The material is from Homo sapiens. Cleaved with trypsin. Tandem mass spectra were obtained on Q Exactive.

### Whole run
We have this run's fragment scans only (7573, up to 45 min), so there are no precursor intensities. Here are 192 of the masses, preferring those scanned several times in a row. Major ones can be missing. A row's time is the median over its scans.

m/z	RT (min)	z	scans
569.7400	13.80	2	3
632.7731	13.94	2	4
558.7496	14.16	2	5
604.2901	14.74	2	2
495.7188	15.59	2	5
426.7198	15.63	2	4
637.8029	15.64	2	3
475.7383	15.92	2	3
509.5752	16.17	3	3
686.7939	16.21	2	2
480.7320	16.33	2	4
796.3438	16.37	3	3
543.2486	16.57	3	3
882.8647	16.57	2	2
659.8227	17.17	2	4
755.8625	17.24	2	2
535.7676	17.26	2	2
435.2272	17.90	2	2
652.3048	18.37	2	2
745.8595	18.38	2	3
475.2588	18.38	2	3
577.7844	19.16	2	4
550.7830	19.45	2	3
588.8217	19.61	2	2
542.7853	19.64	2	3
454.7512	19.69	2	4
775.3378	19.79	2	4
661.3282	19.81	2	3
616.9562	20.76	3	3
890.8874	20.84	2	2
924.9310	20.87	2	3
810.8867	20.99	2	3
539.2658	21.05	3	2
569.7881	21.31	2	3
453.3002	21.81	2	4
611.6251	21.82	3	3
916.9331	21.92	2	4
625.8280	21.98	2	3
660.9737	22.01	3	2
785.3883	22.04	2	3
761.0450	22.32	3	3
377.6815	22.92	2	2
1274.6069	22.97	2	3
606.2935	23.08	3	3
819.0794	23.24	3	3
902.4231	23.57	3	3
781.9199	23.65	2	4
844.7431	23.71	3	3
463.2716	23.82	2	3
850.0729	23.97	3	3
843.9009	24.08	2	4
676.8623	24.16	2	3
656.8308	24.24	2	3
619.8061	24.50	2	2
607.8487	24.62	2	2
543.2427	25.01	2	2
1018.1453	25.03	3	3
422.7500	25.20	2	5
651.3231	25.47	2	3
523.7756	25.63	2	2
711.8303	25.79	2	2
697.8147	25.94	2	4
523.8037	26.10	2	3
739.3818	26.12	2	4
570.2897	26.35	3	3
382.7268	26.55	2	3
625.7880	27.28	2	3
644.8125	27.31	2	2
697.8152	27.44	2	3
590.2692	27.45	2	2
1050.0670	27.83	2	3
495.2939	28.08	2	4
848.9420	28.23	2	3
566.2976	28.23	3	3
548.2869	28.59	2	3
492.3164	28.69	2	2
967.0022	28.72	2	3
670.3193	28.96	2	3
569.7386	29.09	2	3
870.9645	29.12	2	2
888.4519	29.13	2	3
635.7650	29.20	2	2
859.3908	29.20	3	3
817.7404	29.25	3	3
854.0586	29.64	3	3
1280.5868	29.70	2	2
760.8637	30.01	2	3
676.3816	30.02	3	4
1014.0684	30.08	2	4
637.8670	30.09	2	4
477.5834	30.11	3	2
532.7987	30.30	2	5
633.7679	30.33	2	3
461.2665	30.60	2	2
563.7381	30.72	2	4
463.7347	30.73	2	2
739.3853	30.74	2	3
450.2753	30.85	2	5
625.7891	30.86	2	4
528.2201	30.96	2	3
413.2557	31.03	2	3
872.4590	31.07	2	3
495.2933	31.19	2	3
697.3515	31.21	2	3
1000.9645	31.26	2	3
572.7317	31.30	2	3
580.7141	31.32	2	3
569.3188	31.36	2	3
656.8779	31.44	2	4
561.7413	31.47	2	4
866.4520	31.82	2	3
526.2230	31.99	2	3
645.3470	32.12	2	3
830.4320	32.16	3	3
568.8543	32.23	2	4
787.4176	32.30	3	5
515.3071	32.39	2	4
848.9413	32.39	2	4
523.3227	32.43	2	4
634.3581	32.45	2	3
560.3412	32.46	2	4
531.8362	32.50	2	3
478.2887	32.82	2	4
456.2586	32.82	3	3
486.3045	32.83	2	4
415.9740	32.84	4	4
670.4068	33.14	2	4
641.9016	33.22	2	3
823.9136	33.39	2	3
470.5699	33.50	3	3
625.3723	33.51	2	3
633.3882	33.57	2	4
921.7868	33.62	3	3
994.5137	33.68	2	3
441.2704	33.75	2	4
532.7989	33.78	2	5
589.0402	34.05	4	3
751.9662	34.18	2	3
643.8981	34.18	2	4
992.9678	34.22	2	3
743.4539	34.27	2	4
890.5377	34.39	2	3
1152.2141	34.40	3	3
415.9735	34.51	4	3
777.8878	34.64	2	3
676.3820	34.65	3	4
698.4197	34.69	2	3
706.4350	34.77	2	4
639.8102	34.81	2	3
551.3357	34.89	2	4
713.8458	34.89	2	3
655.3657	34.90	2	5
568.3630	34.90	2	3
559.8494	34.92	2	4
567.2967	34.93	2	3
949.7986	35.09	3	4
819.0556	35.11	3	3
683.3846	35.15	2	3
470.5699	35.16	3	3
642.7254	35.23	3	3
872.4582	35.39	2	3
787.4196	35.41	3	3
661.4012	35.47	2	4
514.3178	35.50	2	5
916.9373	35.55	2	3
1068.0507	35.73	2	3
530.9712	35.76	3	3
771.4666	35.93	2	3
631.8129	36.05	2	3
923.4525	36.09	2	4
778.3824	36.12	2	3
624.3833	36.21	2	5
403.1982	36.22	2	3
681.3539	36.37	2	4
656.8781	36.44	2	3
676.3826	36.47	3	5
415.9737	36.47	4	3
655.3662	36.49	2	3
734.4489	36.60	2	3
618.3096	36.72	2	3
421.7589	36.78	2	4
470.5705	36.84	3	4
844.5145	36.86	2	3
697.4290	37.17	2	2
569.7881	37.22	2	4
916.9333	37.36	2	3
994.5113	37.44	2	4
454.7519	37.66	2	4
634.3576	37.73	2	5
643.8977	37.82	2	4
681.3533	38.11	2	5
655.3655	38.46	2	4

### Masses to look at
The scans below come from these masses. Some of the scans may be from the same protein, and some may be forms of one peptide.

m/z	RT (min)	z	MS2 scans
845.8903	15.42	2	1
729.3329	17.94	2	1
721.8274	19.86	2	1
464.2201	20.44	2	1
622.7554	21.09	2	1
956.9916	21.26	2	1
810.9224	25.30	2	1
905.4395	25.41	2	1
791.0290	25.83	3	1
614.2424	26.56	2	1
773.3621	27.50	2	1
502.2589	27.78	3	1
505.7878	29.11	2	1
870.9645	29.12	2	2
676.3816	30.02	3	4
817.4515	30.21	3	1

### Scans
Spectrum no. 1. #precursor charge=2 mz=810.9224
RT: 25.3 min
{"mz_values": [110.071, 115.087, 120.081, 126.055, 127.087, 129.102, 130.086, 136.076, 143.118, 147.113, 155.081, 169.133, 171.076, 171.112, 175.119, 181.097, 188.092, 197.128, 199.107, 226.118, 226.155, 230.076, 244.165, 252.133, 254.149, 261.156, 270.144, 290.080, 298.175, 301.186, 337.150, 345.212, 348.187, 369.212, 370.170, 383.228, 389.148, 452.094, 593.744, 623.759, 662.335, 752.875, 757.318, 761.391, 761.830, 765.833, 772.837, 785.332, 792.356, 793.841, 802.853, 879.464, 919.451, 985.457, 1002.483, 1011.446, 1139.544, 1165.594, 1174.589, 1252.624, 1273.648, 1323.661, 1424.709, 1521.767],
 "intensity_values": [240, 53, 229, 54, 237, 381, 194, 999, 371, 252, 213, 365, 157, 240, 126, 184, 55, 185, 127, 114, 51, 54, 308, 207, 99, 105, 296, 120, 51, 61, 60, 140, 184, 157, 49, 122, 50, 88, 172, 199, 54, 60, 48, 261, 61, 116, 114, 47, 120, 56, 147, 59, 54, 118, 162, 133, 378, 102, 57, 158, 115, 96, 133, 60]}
Ranking:
* VPTAIHQLYLDSNK with a sodium ion in place of a proton (+21.982 Da) (unlocalised), probability 90%
Marked peaks: 110.07 is immonium H | 129.10 is y1-H2O | 130.09 is y1-NH3 | 136.08 is immonium Y | 147.11 is y1 | 169.13 is a2 | 171.11 is int PT-CO | 181.10 is int PT-H2O | 197.13 is b2 | 199.11 is int PT | 252.13 is int PTA-H2O | 261.16 is y2 | 270.14 is int PTA | 298.18 is b3 | 348.19 is y3 | 369.21 is b4 | 383.23 is int PTAI | 662.34 is y11 2+ | 752.88 is y13-NH3 2+ | 761.39 is y13 2+ | 985.46 is y8-NH3 | 1002.48 is y8 | 1139.54 is y9 | 1252.62 is y10 | 1273.65 is b11 | 1323.66 is y11 | 1424.71 is y12 | 1521.77 is y13

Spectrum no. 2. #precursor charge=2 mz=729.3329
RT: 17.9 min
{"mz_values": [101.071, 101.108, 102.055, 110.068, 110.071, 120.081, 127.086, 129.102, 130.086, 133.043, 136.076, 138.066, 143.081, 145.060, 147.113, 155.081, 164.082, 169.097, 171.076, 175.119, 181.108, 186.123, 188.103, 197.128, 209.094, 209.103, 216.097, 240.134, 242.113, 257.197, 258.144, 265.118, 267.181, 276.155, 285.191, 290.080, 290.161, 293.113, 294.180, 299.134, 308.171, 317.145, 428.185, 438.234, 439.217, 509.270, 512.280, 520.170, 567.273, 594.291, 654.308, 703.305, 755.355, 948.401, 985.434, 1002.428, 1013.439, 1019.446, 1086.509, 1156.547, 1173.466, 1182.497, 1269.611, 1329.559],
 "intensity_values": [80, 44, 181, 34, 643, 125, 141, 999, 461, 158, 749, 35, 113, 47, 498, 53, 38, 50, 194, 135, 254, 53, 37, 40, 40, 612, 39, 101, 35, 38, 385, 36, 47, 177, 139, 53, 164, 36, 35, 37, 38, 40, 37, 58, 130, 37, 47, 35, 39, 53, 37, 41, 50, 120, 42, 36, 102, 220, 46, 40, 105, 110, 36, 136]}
Ranking:
* KGVC[Carbamidomethyl]EETSGAYEK, probability 99%
Marked peaks: 101.11 is a1 | 102.06 is immonium E | 129.10 is y1-H2O | 130.09 is y1-NH3 | 133.04 is immonium C(cam) | 136.08 is immonium Y | 145.06 is int SG | 147.11 is y1 | 169.10 is b2-NH3 | 186.12 is b2 | 216.10 is int SGA | 257.20 is a3 | 258.14 is y2-H2O | 265.12 is int YE-CO | 267.18 is b3-H2O | 276.16 is y2 | 285.19 is b3 | 290.08 is int C[Carbamidomethyl]E | 293.11 is int YE | 317.15 is int TSGA | 439.22 is y3 | 520.17 is int C[Carbamidomethyl]EET | 567.27 is y5 | 654.31 is y6 | 703.31 is b6 | 755.36 is y7 | 948.40 is b9 | 1013.44 is y9 | 1019.45 is b10 | 1173.47 is y10 | 1182.50 is b11 | 1329.56 is y12

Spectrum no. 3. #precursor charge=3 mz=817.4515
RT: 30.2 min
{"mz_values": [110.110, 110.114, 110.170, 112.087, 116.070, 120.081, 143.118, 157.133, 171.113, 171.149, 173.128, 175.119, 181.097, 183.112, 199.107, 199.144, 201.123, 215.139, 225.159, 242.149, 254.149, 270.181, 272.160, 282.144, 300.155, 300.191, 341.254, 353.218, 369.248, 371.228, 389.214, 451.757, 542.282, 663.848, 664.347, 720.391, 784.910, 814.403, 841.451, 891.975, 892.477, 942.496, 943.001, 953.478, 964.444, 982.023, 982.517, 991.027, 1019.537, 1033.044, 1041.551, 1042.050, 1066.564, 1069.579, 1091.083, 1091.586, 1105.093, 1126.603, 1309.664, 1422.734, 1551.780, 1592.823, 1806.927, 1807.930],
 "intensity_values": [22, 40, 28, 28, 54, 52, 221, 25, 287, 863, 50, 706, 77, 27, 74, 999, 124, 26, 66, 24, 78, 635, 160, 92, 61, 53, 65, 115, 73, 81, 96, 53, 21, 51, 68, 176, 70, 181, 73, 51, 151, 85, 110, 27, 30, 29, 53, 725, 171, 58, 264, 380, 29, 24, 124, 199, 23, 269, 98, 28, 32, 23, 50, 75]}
Ranking:
* VVAVTPTTLELGWLRPQAEVDR, probability 99%
Marked peaks: 112.09 is immonium R-NH3 | 143.12 is int VA-CO | 171.11 is int VA | 171.15 is a2 | 173.13 is int VT-CO | 175.12 is y1 | 181.10 is int TP-H2O | 183.11 is int VT-H2O | 199.11 is int TP | 199.14 is b2 | 201.12 is int VT | 215.14 is int TL | 254.15 is int AVT-H2O | 270.18 is b3 | 272.16 is int AVT | 282.14 is int TPT-H2O | 300.16 is int TPT | 341.25 is a4 | 369.25 is b4 | 371.23 is int VAVT | 389.21 is y3 | 542.28 is int PTTLE | 663.85 is y11 2+ | 664.35 is y11 2+ 13C | 720.39 is y12 2+ | 784.91 is y13 2+ | 814.40 is y7 | 841.45 is y14 2+ | 891.98 is y15 2+ | 942.50 is y16 2+ | 943.00 is y16 2+ 13C | 953.48 is y8-NH3 | 982.02 is y17-H2O 2+ | 982.52 is y17-NH3 2+ | 991.03 is y17 2+ | 1033.04 is y18-NH3 2+ | 1041.55 is y18 2+ | 1042.05 is y18 2+ 13C | 1066.56 is y9-NH3 | 1091.08 is y19 2+ | 1091.59 is y19 2+ 13C | 1126.60 is y20 2+ | 1309.66 is y11-NH3 | 1422.73 is y12-NH3 | 1551.78 is y13-NH3

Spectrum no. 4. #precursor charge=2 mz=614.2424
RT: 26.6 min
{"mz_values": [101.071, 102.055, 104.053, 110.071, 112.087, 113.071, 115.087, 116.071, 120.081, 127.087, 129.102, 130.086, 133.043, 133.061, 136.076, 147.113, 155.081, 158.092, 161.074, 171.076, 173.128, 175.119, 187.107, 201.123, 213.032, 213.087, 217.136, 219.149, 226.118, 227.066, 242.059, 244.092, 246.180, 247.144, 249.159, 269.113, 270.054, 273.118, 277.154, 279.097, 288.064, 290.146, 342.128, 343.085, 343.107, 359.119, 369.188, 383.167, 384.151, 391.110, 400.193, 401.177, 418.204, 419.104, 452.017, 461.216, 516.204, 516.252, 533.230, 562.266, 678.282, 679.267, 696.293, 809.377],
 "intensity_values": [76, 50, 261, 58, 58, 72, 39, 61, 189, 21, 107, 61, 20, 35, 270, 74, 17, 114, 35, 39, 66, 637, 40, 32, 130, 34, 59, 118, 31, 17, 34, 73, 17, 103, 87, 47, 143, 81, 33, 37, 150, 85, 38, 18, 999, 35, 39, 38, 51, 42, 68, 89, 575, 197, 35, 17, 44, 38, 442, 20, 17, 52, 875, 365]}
Ranking:
* C[Pyro-carbamidomethyl]SGMLYDQDR, probability 75%
Marked peaks: 101.07 is immonium Q | 104.05 is immonium M | 112.09 is immonium R-NH3 | 136.08 is immonium Y | 158.09 is y1-NH3 | 175.12 is y1 | 213.03 is b2-H2O | 244.09 is int DQ | 249.16 is int LY-CO | 270.05 is b3-H2O | 273.12 is y2-NH3 | 277.15 is int LY | 279.10 is int YD | 288.06 is b3 | 290.15 is y2 | 359.12 is int DQD | 391.11 is a4 | 400.19 is y3-H2O | 401.18 is y3-NH3 | 418.20 is y3 | 419.10 is b4 | 516.20 is y4-NH3 | 533.23 is y4 | 678.28 is y5-H2O | 679.27 is y5-NH3 | 696.29 is y5 | 809.38 is y6

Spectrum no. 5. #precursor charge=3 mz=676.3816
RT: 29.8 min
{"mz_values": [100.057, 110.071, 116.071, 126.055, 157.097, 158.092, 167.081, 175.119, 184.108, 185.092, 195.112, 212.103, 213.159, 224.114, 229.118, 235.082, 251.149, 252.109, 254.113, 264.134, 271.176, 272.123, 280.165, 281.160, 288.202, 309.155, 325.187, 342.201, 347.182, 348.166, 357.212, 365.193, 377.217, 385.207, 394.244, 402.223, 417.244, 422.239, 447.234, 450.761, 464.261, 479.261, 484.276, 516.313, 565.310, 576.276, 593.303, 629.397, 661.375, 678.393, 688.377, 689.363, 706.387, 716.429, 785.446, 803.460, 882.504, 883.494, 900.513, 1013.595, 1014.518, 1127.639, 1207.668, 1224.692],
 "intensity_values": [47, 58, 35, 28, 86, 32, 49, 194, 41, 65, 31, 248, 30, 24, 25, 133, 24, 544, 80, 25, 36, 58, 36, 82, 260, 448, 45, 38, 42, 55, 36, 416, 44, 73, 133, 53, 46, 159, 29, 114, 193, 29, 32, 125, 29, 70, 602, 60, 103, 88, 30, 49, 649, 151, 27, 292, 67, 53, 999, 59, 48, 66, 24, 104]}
Ranking:
* NHLVEIPPNLPSSLVELR, probability 99%
Marked peaks: 110.07 is immonium H | 157.10 is int PS-CO | 158.09 is y1-NH3 | 167.08 is int PS-H2O | 175.12 is y1 | 184.11 is int PN-CO | 185.09 is int PS | 195.11 is int PP | 212.10 is int PN | 213.16 is int LV | 224.11 is a2 | 229.12 is int VE | 235.08 is b2-NH3 | 251.15 is int HL | 252.11 is b2 | 254.11 is int PSS-H2O | 271.18 is y2-NH3 | 272.12 is int PSS | 288.20 is y2 | 309.16 is int PPN | 325.19 is int PNL | 342.20 is int LVE | 347.18 is b3-H2O | 348.17 is b3-NH3 | 365.19 is b3 | 385.21 is int LPSS | 402.22 is b7 2+ | 417.24 is y3 | 422.24 is int IPPN | 447.23 is b4-NH3 | 450.76 is y8 2+ | 464.26 is b4 | 479.26 is int HLVE | 484.28 is int PSSLV | 516.31 is y4 | 565.31 is a5 | 576.28 is b5-NH3 | 593.30 is b5 | 629.40 is y5 | 661.38 is y12 2+ | 678.39 is a6 | 688.38 is b6-H2O | 689.36 is b6-NH3 | 706.39 is b6 | 716.43 is y6 | 785.45 is y7-H2O | 803.46 is y7 | 882.50 is y8-H2O | 883.49 is y8-NH3 | 900.51 is y8 | 1013.60 is y9

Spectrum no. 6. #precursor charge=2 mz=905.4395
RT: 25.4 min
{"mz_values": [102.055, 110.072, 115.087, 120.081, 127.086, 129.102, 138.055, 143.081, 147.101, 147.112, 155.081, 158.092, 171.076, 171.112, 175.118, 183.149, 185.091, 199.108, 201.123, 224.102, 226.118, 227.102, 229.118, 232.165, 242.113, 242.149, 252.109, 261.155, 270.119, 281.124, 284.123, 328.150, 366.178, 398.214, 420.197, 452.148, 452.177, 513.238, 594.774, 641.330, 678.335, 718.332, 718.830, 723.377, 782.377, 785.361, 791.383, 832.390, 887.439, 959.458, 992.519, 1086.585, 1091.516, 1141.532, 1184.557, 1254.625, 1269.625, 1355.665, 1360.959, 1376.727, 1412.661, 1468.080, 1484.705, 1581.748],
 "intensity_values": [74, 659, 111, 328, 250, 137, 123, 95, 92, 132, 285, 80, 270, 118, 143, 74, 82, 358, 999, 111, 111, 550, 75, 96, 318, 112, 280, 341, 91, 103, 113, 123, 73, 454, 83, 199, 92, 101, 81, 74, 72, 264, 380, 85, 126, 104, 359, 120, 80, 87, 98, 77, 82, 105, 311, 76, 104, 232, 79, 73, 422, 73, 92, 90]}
Ranking:
* DLPETLNELHLDHNK with a sodium ion in place of a proton (+21.982 Da); the site is not settled, probability 90%
Marked peaks: 102.06 is immonium E | 110.07 is immonium H | 129.10 is y1-H2O | 147.11 is y1 | 199.11 is int PE-CO | 201.12 is a2 | 227.10 is int PE | 229.12 is b2 | 252.11 is int HN | 261.16 is y2 | 328.15 is int PET | 366.18 is int HLD | 398.21 is y3 | 513.24 is y4 | 678.34 is y11 2+ | 782.38 is y13-H2O 2+ | 791.38 is y13 2+ | 832.39 is b14 2+ | 1141.53 is y9 | 1184.56 is b10 | 1254.63 is y10 | 1355.67 is y11 | 1412.66 is b12 | 1484.71 is y12 | 1581.75 is y13

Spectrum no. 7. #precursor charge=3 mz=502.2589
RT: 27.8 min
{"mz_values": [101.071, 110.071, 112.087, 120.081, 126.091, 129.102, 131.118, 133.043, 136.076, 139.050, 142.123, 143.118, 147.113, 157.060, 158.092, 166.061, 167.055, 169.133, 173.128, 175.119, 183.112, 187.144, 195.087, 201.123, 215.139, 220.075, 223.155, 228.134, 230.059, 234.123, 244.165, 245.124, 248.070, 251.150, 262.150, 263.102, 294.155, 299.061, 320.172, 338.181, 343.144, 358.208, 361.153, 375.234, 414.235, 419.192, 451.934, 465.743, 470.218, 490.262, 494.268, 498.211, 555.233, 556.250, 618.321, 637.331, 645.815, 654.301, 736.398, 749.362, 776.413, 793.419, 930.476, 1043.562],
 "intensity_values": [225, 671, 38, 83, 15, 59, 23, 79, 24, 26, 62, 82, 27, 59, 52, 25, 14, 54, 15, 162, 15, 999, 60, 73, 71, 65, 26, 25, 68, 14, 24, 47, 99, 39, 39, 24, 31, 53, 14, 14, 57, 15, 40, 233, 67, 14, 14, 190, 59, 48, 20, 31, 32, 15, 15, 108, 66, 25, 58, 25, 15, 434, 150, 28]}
Ranking:
* TLC[Carbamidomethyl]SLHGVFDLSR, probability 99%
Marked peaks: 110.07 is immonium H | 112.09 is immonium R-NH3 | 120.08 is immonium F | 133.04 is immonium C(cam) | 158.09 is y1-NH3 | 173.13 is int SL-CO | 175.12 is y1 | 183.11 is int SL-H2O | 187.14 is a2 | 195.09 is int HG | 201.12 is int SL | 215.14 is b2 | 220.08 is int C[Carbamidomethyl]S-CO | 223.16 is int LH-CO | 230.06 is int C[Carbamidomethyl]S-H2O | 245.12 is y2-NH3 | 248.07 is int C[Carbamidomethyl]S | 251.15 is int LH | 262.15 is y2 | 263.10 is int FD | 294.16 is int HGV | 320.17 is int SLH-H2O | 338.18 is int SLH | 343.14 is int LC[Carbamidomethyl]S-H2O | 358.21 is y3-NH3 | 361.15 is int LC[Carbamidomethyl]S | 375.23 is y3 | 419.19 is int GVFD | 465.74 is y8 2+ | 490.26 is y4 | 498.21 is int C[Carbamidomethyl]SLH | 637.33 is y5 | 645.82 is y11 2+ | 736.40 is y6 | 793.42 is y7 | 930.48 is y8 | 1043.56 is y9

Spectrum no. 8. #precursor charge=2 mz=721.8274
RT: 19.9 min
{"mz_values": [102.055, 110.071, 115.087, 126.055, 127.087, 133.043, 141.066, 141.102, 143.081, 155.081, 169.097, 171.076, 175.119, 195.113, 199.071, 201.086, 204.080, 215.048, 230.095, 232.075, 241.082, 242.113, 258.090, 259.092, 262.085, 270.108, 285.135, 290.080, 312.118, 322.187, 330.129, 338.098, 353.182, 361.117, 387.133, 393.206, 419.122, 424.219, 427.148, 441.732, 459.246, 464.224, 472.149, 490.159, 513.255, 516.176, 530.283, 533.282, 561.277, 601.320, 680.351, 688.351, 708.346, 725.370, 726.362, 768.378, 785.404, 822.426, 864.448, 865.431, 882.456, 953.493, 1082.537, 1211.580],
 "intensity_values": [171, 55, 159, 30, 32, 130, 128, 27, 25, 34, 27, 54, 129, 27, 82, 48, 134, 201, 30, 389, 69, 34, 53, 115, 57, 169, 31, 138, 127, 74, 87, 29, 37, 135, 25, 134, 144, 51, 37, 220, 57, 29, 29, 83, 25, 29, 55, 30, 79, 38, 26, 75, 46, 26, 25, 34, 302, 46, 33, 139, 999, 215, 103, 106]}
Ranking:
* AC[Carbamidomethyl]EEAPPSAAHFR, probability 99%
Marked peaks: 102.06 is immonium E | 110.07 is immonium H | 115.09 is int AA-CO | 133.04 is immonium C(cam) | 141.10 is int AP-CO | 143.08 is int AA | 169.10 is int AP | 175.12 is y1 | 195.11 is int PP | 201.09 is int EA | 204.08 is a2 | 232.08 is b2 | 241.08 is int EE-H2O | 259.09 is int EE | 262.09 is int C[Carbamidomethyl]E-CO | 285.14 is int HF | 290.08 is int C[Carbamidomethyl]E | 312.12 is int EEA-H2O | 322.19 is y2 | 330.13 is int EEA | 353.18 is int APPS | 361.12 is b3 | 393.21 is y7 2+ | 419.12 is int C[Carbamidomethyl]EE | 424.22 is int PPSAA | 441.73 is y8 2+ | 459.25 is y3 | 464.22 is int PSAAH | 472.15 is b4-H2O | 490.16 is b4 | 513.26 is y4-NH3 | 530.28 is y4 | 561.28 is int PPSAAH | 601.32 is y5 | 688.35 is y6 | 768.38 is y7-NH3 | 785.40 is y7 | 864.45 is y8-H2O | 865.43 is y8-NH3 | 882.46 is y8 | 953.49 is y9 | 1082.54 is y10 | 1211.58 is y11

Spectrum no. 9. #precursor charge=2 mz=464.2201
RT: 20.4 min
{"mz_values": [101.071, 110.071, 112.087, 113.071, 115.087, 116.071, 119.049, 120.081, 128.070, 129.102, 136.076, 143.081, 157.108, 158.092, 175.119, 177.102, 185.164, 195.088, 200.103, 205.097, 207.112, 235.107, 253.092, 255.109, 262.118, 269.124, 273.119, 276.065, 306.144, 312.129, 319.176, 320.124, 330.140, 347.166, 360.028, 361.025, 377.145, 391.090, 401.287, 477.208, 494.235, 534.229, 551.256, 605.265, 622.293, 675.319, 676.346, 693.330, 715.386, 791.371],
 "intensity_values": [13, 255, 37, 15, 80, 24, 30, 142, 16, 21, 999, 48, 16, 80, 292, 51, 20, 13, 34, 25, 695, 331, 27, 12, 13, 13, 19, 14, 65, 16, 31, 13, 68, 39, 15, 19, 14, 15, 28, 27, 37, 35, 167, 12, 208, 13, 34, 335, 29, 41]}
Ranking:
* AYAAGFGDR, probability 99%
Marked peaks: 112.09 is immonium R-NH3 | 115.09 is int AA-CO | 120.08 is immonium F | 136.08 is immonium Y | 143.08 is int AA | 157.11 is y1-H2O | 158.09 is y1-NH3 | 175.12 is y1 | 177.10 is int GF-CO | 200.10 is int AAG | 205.10 is int GF | 207.11 is a2 | 235.11 is b2 | 262.12 is int GFG | 273.12 is y2-NH3 | 306.14 is b3 | 320.12 is int FGD | 330.14 is y3-NH3 | 347.17 is y3 | 377.15 is int GFGD | 477.21 is y4-NH3 | 494.24 is y4 | 534.23 is y5-NH3 | 551.26 is y5 | 605.27 is y6-NH3 | 622.29 is y6 | 675.32 is y7-H2O | 693.33 is y7

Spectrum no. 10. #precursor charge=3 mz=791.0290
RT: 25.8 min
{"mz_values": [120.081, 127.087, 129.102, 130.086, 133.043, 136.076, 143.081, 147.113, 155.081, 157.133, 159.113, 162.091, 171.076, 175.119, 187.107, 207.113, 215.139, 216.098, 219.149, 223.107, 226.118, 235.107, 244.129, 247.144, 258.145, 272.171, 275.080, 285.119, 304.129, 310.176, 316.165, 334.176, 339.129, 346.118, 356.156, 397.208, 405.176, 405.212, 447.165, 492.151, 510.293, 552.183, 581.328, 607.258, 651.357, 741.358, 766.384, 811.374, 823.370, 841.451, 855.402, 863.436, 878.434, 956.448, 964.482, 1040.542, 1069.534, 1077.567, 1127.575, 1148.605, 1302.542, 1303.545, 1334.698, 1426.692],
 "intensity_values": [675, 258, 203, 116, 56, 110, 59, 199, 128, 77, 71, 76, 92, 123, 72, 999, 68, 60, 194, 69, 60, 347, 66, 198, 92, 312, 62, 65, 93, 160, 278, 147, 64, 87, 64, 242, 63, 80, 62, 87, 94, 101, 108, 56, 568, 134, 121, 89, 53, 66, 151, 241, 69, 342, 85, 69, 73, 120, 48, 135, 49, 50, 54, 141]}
Ranking:
* SFSTFDKDTDSAITNC[Carbamidomethyl]ALSYK, probability 99%
Marked peaks: 120.08 is immonium F | 129.10 is y1-H2O | 130.09 is y1-NH3 | 133.04 is immonium C(cam) | 136.08 is immonium Y | 147.11 is y1 | 207.11 is a2 | 215.14 is int IT | 216.10 is int TN | 235.11 is b2 | 244.13 is int DK | 275.08 is int NC[Carbamidomethyl] | 304.13 is b3-H2O | 310.18 is y2 | 346.12 is int NC[Carbamidomethyl]A | 397.21 is y3 | 405.18 is b4-H2O | 447.17 is int TNC[Carbamidomethyl]A | 510.29 is y4 | 581.33 is y5 | 607.26 is b11-H2O 2+ | 741.36 is y6 | 855.40 is y7 | 956.45 is y8 | 1069.53 is y9 | 1302.54 is b12 | 1303.55 is b12 13C
Probably co-isolated: VFSVAITPDHLEPR (2+), giving 175.12 is y1 | 247.14 is b2 | 272.17 is y2 | 334.18 is b3 | 651.36 is y5 | 766.38 is y6 | 863.44 is y7 | 964.48 is y8 | 1077.57 is y9 | 1148.61 is y10 | 1334.70 is y12

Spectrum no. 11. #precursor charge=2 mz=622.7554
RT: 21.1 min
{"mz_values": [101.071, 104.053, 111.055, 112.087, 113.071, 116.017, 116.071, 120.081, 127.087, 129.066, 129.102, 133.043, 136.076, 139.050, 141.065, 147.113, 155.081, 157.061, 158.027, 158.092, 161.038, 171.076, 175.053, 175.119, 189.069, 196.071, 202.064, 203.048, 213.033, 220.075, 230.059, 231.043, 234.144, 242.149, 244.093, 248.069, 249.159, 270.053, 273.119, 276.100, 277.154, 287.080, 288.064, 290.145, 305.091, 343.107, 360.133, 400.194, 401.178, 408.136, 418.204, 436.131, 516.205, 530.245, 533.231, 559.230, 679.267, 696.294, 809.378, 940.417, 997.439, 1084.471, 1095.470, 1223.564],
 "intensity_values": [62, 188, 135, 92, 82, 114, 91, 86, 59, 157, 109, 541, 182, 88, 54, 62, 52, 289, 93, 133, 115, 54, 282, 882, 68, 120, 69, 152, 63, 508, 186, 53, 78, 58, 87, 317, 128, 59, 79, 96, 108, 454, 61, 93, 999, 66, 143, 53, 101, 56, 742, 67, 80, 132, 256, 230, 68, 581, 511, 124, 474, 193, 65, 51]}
Ranking:
* C[Carbamidomethyl]SGMLYDQDR, probability 99%
Marked peaks: 101.07 is immonium Q | 104.05 is immonium M | 112.09 is immonium R-NH3 | 133.04 is a1 | 136.08 is immonium Y | 158.09 is y1-NH3 | 175.12 is y1 | 189.07 is int GM | 220.08 is a2 | 230.06 is b2-H2O | 244.09 is int DQ | 248.07 is b2 | 249.16 is int LY-CO | 273.12 is y2-NH3 | 276.10 is int SGM | 277.15 is int LY | 287.08 is b3-H2O | 290.15 is y2 | 305.09 is b3 | 400.19 is y3-H2O | 401.18 is y3-NH3 | 408.14 is a4 | 418.20 is y3 | 436.13 is b4 | 516.21 is y4-NH3 | 533.23 is y4 | 679.27 is y5-NH3 | 696.29 is y5 | 809.38 is y6 | 940.42 is y7 | 997.44 is y8 | 1084.47 is y9

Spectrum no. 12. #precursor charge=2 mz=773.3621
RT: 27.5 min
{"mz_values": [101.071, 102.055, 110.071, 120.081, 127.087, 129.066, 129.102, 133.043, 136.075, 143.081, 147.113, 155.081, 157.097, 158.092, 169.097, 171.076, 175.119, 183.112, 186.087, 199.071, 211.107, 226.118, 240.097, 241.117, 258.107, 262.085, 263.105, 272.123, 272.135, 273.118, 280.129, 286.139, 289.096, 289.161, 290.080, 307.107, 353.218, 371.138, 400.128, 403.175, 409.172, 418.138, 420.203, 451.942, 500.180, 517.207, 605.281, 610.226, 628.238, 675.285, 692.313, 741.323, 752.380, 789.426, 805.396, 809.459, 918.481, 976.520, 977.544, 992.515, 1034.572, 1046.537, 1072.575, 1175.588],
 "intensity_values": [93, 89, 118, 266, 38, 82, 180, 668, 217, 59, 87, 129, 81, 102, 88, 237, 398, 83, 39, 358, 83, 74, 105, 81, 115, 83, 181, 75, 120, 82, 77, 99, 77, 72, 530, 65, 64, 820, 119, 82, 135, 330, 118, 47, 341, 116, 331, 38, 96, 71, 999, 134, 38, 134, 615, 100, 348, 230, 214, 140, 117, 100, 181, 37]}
Ranking:
* [Gln->pyro-Glu]-QVC[Carbamidomethyl]EQLISGQMNR, probability 99%
Marked peaks: 101.07 is immonium Q | 102.06 is immonium E | 133.04 is immonium C(cam) | 158.09 is y1-NH3 | 175.12 is y1 | 183.11 is a2 | 186.09 is int GQ | 211.11 is b2 | 240.10 is int EQ-H2O | 258.11 is int EQ | 262.09 is int C[Carbamidomethyl]E-CO | 272.14 is y2-NH3 | 273.12 is int SGQ | 289.16 is y2 | 290.08 is int C[Carbamidomethyl]E | 371.14 is b3 | 400.13 is int C[Carbamidomethyl]EQ-H2O | 403.18 is y3-NH3 | 418.14 is int C[Carbamidomethyl]EQ | 420.20 is y3 | 500.18 is b4 | 517.21 is int VC[Carbamidomethyl]EQ | 605.28 is y5 | 610.23 is b5-H2O | 628.24 is b5 | 675.29 is y6-NH3 | 692.31 is y6 | 741.32 is b6 | 805.40 is y7 | 918.48 is y8 | 1046.54 is y9 | 1175.59 is y10

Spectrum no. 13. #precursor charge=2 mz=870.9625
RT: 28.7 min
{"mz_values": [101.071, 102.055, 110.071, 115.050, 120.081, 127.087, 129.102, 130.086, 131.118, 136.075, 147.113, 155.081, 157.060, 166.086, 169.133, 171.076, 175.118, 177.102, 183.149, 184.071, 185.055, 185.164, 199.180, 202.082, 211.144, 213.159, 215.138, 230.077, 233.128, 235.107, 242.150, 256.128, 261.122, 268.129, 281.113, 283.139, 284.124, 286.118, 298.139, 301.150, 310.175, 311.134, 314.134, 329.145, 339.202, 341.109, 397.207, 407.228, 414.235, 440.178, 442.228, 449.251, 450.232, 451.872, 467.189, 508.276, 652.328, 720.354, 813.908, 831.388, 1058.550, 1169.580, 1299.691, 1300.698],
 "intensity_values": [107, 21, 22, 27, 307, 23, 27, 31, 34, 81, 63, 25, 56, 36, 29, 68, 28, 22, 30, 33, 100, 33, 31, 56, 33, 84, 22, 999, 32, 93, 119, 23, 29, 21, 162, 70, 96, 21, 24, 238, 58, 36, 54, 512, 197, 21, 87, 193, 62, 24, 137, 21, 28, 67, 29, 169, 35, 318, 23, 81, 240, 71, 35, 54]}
Ranking:
* N[Deamidated]NVILQPLQPDTPYK, probability 55%
* NN[Deamidated]VILQPLQPDTPYK, probability 45%
Localization is not certain.
Marked peaks for the first candidate: 101.07 is immonium Q | 129.10 is y1-H2O | 130.09 is y1-NH3 | 136.08 is immonium Y | 147.11 is y1 | 183.15 is int PL-CO | 185.16 is int VI-CO | 202.08 is a2 | 211.14 is int PL | 213.16 is int VI | 230.08 is b2 | 233.13 is int PY-CO | 242.15 is int LQ | 261.12 is int PY | 301.15 is a3 | 310.18 is y2 | 311.13 is b3-H2O | 314.13 is int PDT | 329.15 is b3 | 339.20 is int LQP | 407.23 is y3 | 414.24 is a4 | 442.23 is b4 | 508.28 is y4 | 652.33 is int PLQPDT | 720.35 is y6 | 831.39 is y7-NH3 | 1058.55 is y9 | 1169.58 is y10-NH3 | 1299.69 is y11 | 1300.70 is y11 13C

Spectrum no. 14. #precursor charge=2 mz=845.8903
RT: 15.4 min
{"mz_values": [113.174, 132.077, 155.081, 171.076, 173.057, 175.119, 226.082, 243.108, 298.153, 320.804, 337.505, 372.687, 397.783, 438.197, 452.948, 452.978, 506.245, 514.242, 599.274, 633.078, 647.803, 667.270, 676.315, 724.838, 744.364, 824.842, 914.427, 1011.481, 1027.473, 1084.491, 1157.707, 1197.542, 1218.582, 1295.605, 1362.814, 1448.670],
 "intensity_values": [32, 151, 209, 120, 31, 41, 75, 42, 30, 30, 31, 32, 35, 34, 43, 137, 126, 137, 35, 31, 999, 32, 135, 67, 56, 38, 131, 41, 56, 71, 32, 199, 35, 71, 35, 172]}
Ranking:
* NQPGPP[Oxidation]GP[Oxidation]P[Oxidation]GP[Oxidation]P[Oxidation]GSAGAR, probability 75%
Marked peaks: 155.08 is int PG | 171.08 is int P[Oxidation]G | 175.12 is y1 | 226.08 is b2-NH3 | 243.11 is b2 | 514.24 is y11 2+ | 599.27 is y13 2+ | 647.80 is y14 2+ | 676.32 is y15 2+ | 724.84 is y16 2+ | 744.36 is y8 | 914.43 is y10 | 1027.47 is y11 | 1084.49 is y12 | 1197.54 is y13 | 1448.67 is y16

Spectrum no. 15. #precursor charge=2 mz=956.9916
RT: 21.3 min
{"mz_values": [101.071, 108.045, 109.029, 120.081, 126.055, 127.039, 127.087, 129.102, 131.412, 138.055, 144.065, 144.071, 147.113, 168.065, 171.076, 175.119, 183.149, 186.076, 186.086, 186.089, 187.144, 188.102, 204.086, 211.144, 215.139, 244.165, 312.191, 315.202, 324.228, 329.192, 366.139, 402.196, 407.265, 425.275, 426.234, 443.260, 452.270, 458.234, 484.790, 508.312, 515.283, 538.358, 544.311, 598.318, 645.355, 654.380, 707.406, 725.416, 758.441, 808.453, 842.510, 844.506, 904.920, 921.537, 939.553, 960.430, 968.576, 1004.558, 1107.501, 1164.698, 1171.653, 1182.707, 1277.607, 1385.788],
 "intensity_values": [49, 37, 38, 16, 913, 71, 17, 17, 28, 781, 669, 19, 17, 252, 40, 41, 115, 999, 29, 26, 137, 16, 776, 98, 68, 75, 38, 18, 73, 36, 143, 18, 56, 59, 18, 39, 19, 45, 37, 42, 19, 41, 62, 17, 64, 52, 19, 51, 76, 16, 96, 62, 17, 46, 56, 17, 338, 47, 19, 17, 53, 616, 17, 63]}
Ranking:
* TLPILTTQAPK with O-linked sugar of composition HexNAc2Hex2 (+730.264 Da); the site is not settled, probability 90%
Marked peaks: 101.07 is immonium Q | 129.10 is y1-H2O | 138.06 is HexNAc fragment oxonium | 144.07 is HexNAc fragment oxonium | 147.11 is y1 | 168.07 is HexNAc-2H2O oxonium | 183.15 is int LP-CO | 186.08 is HexNAc-H2O oxonium | 187.14 is a2 | 204.09 is HexNAc oxonium | 211.14 is int LP | 215.14 is b2 | 244.17 is y2 | 312.19 is b3 | 315.20 is y3 | 324.23 is int LPI | 366.14 is HexHexNAc oxonium | 402.20 is int TTQA | 407.27 is b4-H2O | 425.28 is b4 | 426.23 is y4-NH3 | 443.26 is y4 | 484.79 is y9 2+ | 538.36 is b5 | 544.31 is y5 | 645.36 is y6 | 654.38 is int PILTTQ | 758.44 is y7 | 921.54 is b9-H2O | 939.55 is b9 | 968.58 is y9 | 1182.71 is Y0 | 1385.79 is Y1

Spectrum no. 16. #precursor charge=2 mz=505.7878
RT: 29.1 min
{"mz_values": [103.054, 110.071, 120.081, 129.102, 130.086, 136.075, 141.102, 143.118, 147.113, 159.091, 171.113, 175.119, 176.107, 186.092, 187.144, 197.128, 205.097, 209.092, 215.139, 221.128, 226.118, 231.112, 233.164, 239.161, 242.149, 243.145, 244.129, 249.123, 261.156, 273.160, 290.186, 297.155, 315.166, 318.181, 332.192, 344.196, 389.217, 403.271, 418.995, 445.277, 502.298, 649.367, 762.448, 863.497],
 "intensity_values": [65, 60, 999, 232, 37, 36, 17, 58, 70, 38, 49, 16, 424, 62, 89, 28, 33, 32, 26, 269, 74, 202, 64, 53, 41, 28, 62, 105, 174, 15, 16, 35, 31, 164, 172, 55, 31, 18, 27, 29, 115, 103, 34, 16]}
Ranking:
* FTLFGIANK, probability 99%
Marked peaks: 120.08 is immonium F | 129.10 is y1-H2O | 130.09 is y1-NH3 | 143.12 is int GI-CO | 147.11 is y1 | 171.11 is int GI | 187.14 is int TL-CO | 197.13 is int TL-H2O | 205.10 is int FG | 215.14 is int TL | 221.13 is a2 | 231.11 is b2-H2O | 242.15 is int GIA | 243.15 is y2-H2O | 244.13 is y2-NH3 | 249.12 is b2 | 261.16 is y2 | 315.17 is y3-NH3 | 318.18 is int LFG | 332.19 is y3 | 344.20 is b3-H2O | 389.22 is int FGIA | 445.28 is y4 | 502.30 is y5 | 649.37 is y6 | 762.45 is y7 | 863.50 is y8

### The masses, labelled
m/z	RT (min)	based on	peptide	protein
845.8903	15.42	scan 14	NQPGPP[Oxidation]GP[Oxidation]P[Oxidation]GP[Oxidation]P[Oxidation]GSAGAR (uncertain)	COL12A1, if the peptide is right
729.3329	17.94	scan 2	KGVC[Carbamidomethyl]EETSGAYEK	AMBP
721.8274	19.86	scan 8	AC[Carbamidomethyl]EEAPPSAAHFR	CILP
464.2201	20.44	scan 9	AYAAGFGDR	TNC
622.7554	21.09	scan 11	C[Carbamidomethyl]SGMLYDQDR	CILP
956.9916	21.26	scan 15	TLPILTTQAPK + O-linked sugar of composition HexNAc2Hex2 (+730.264 Da) (site open)	COL12A1
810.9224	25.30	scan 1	VPTAIHQLYLDSNK + a sodium ion in place of a proton (+21.982 Da) (site open)	PRELP
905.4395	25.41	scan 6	DLPETLNELHLDHNK plus a sodium ion in place of a proton (+21.982 Da), site not determined	BGN
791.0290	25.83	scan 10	SFSTFDKDTDSAITNC[Carbamidomethyl]ALSYK	TNC
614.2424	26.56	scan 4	C[Pyro-carbamidomethyl]SGMLYDQDR (uncertain)	CILP, if the peptide is right
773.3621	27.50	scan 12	[Gln->pyro-Glu]-QVC[Carbamidomethyl]EQLISGQMNR	COL12A1
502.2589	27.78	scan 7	TLC[Carbamidomethyl]SLHGVFDLSR	TNXB
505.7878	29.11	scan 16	FTLFGIANK	TNXB
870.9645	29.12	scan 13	N[Deamidated]NVILQPLQPDTPYK (site uncertain)	COL12A1
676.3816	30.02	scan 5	NHLVEIPPNLPSSLVELR	BGN
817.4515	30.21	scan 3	VVAVTPTTLELGWLRPQAEVDR	TNXB

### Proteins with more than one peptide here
- Scans 3, 7 and 16: 3 peptides of Tenascin-X (TNXB, P22105). These scans cover residues 141-153, 848-869 and 1225-1233 of its 4244 residues.
- Scans 5 and 6: 2 peptides of Biglycan (BGN, P21810). These scans cover residues 148-165 and 226-240 of its 368 residues.
- Scans 8 and 11: 2 peptides of Cartilage intermediate layer protein 1 (CILP, O75339). These scans cover residues 901-913 and 1010-1019 of its 1184 residues. Scan 4 may belong here too.
- Scans 9 and 10: 2 peptides of Tenascin (TNC, P24821). These scans cover residues 2042-2050 and 2121-2141 of its 2201 residues.
- Scans 12, 13 and 15: 3 peptides of Collagen alpha-1(XII) chain (COL12A1, Q99715). These scans cover residues 1743-1753, 2078-2092 and 2910-2922 of its 3063 residues. Scan 14 may belong here too.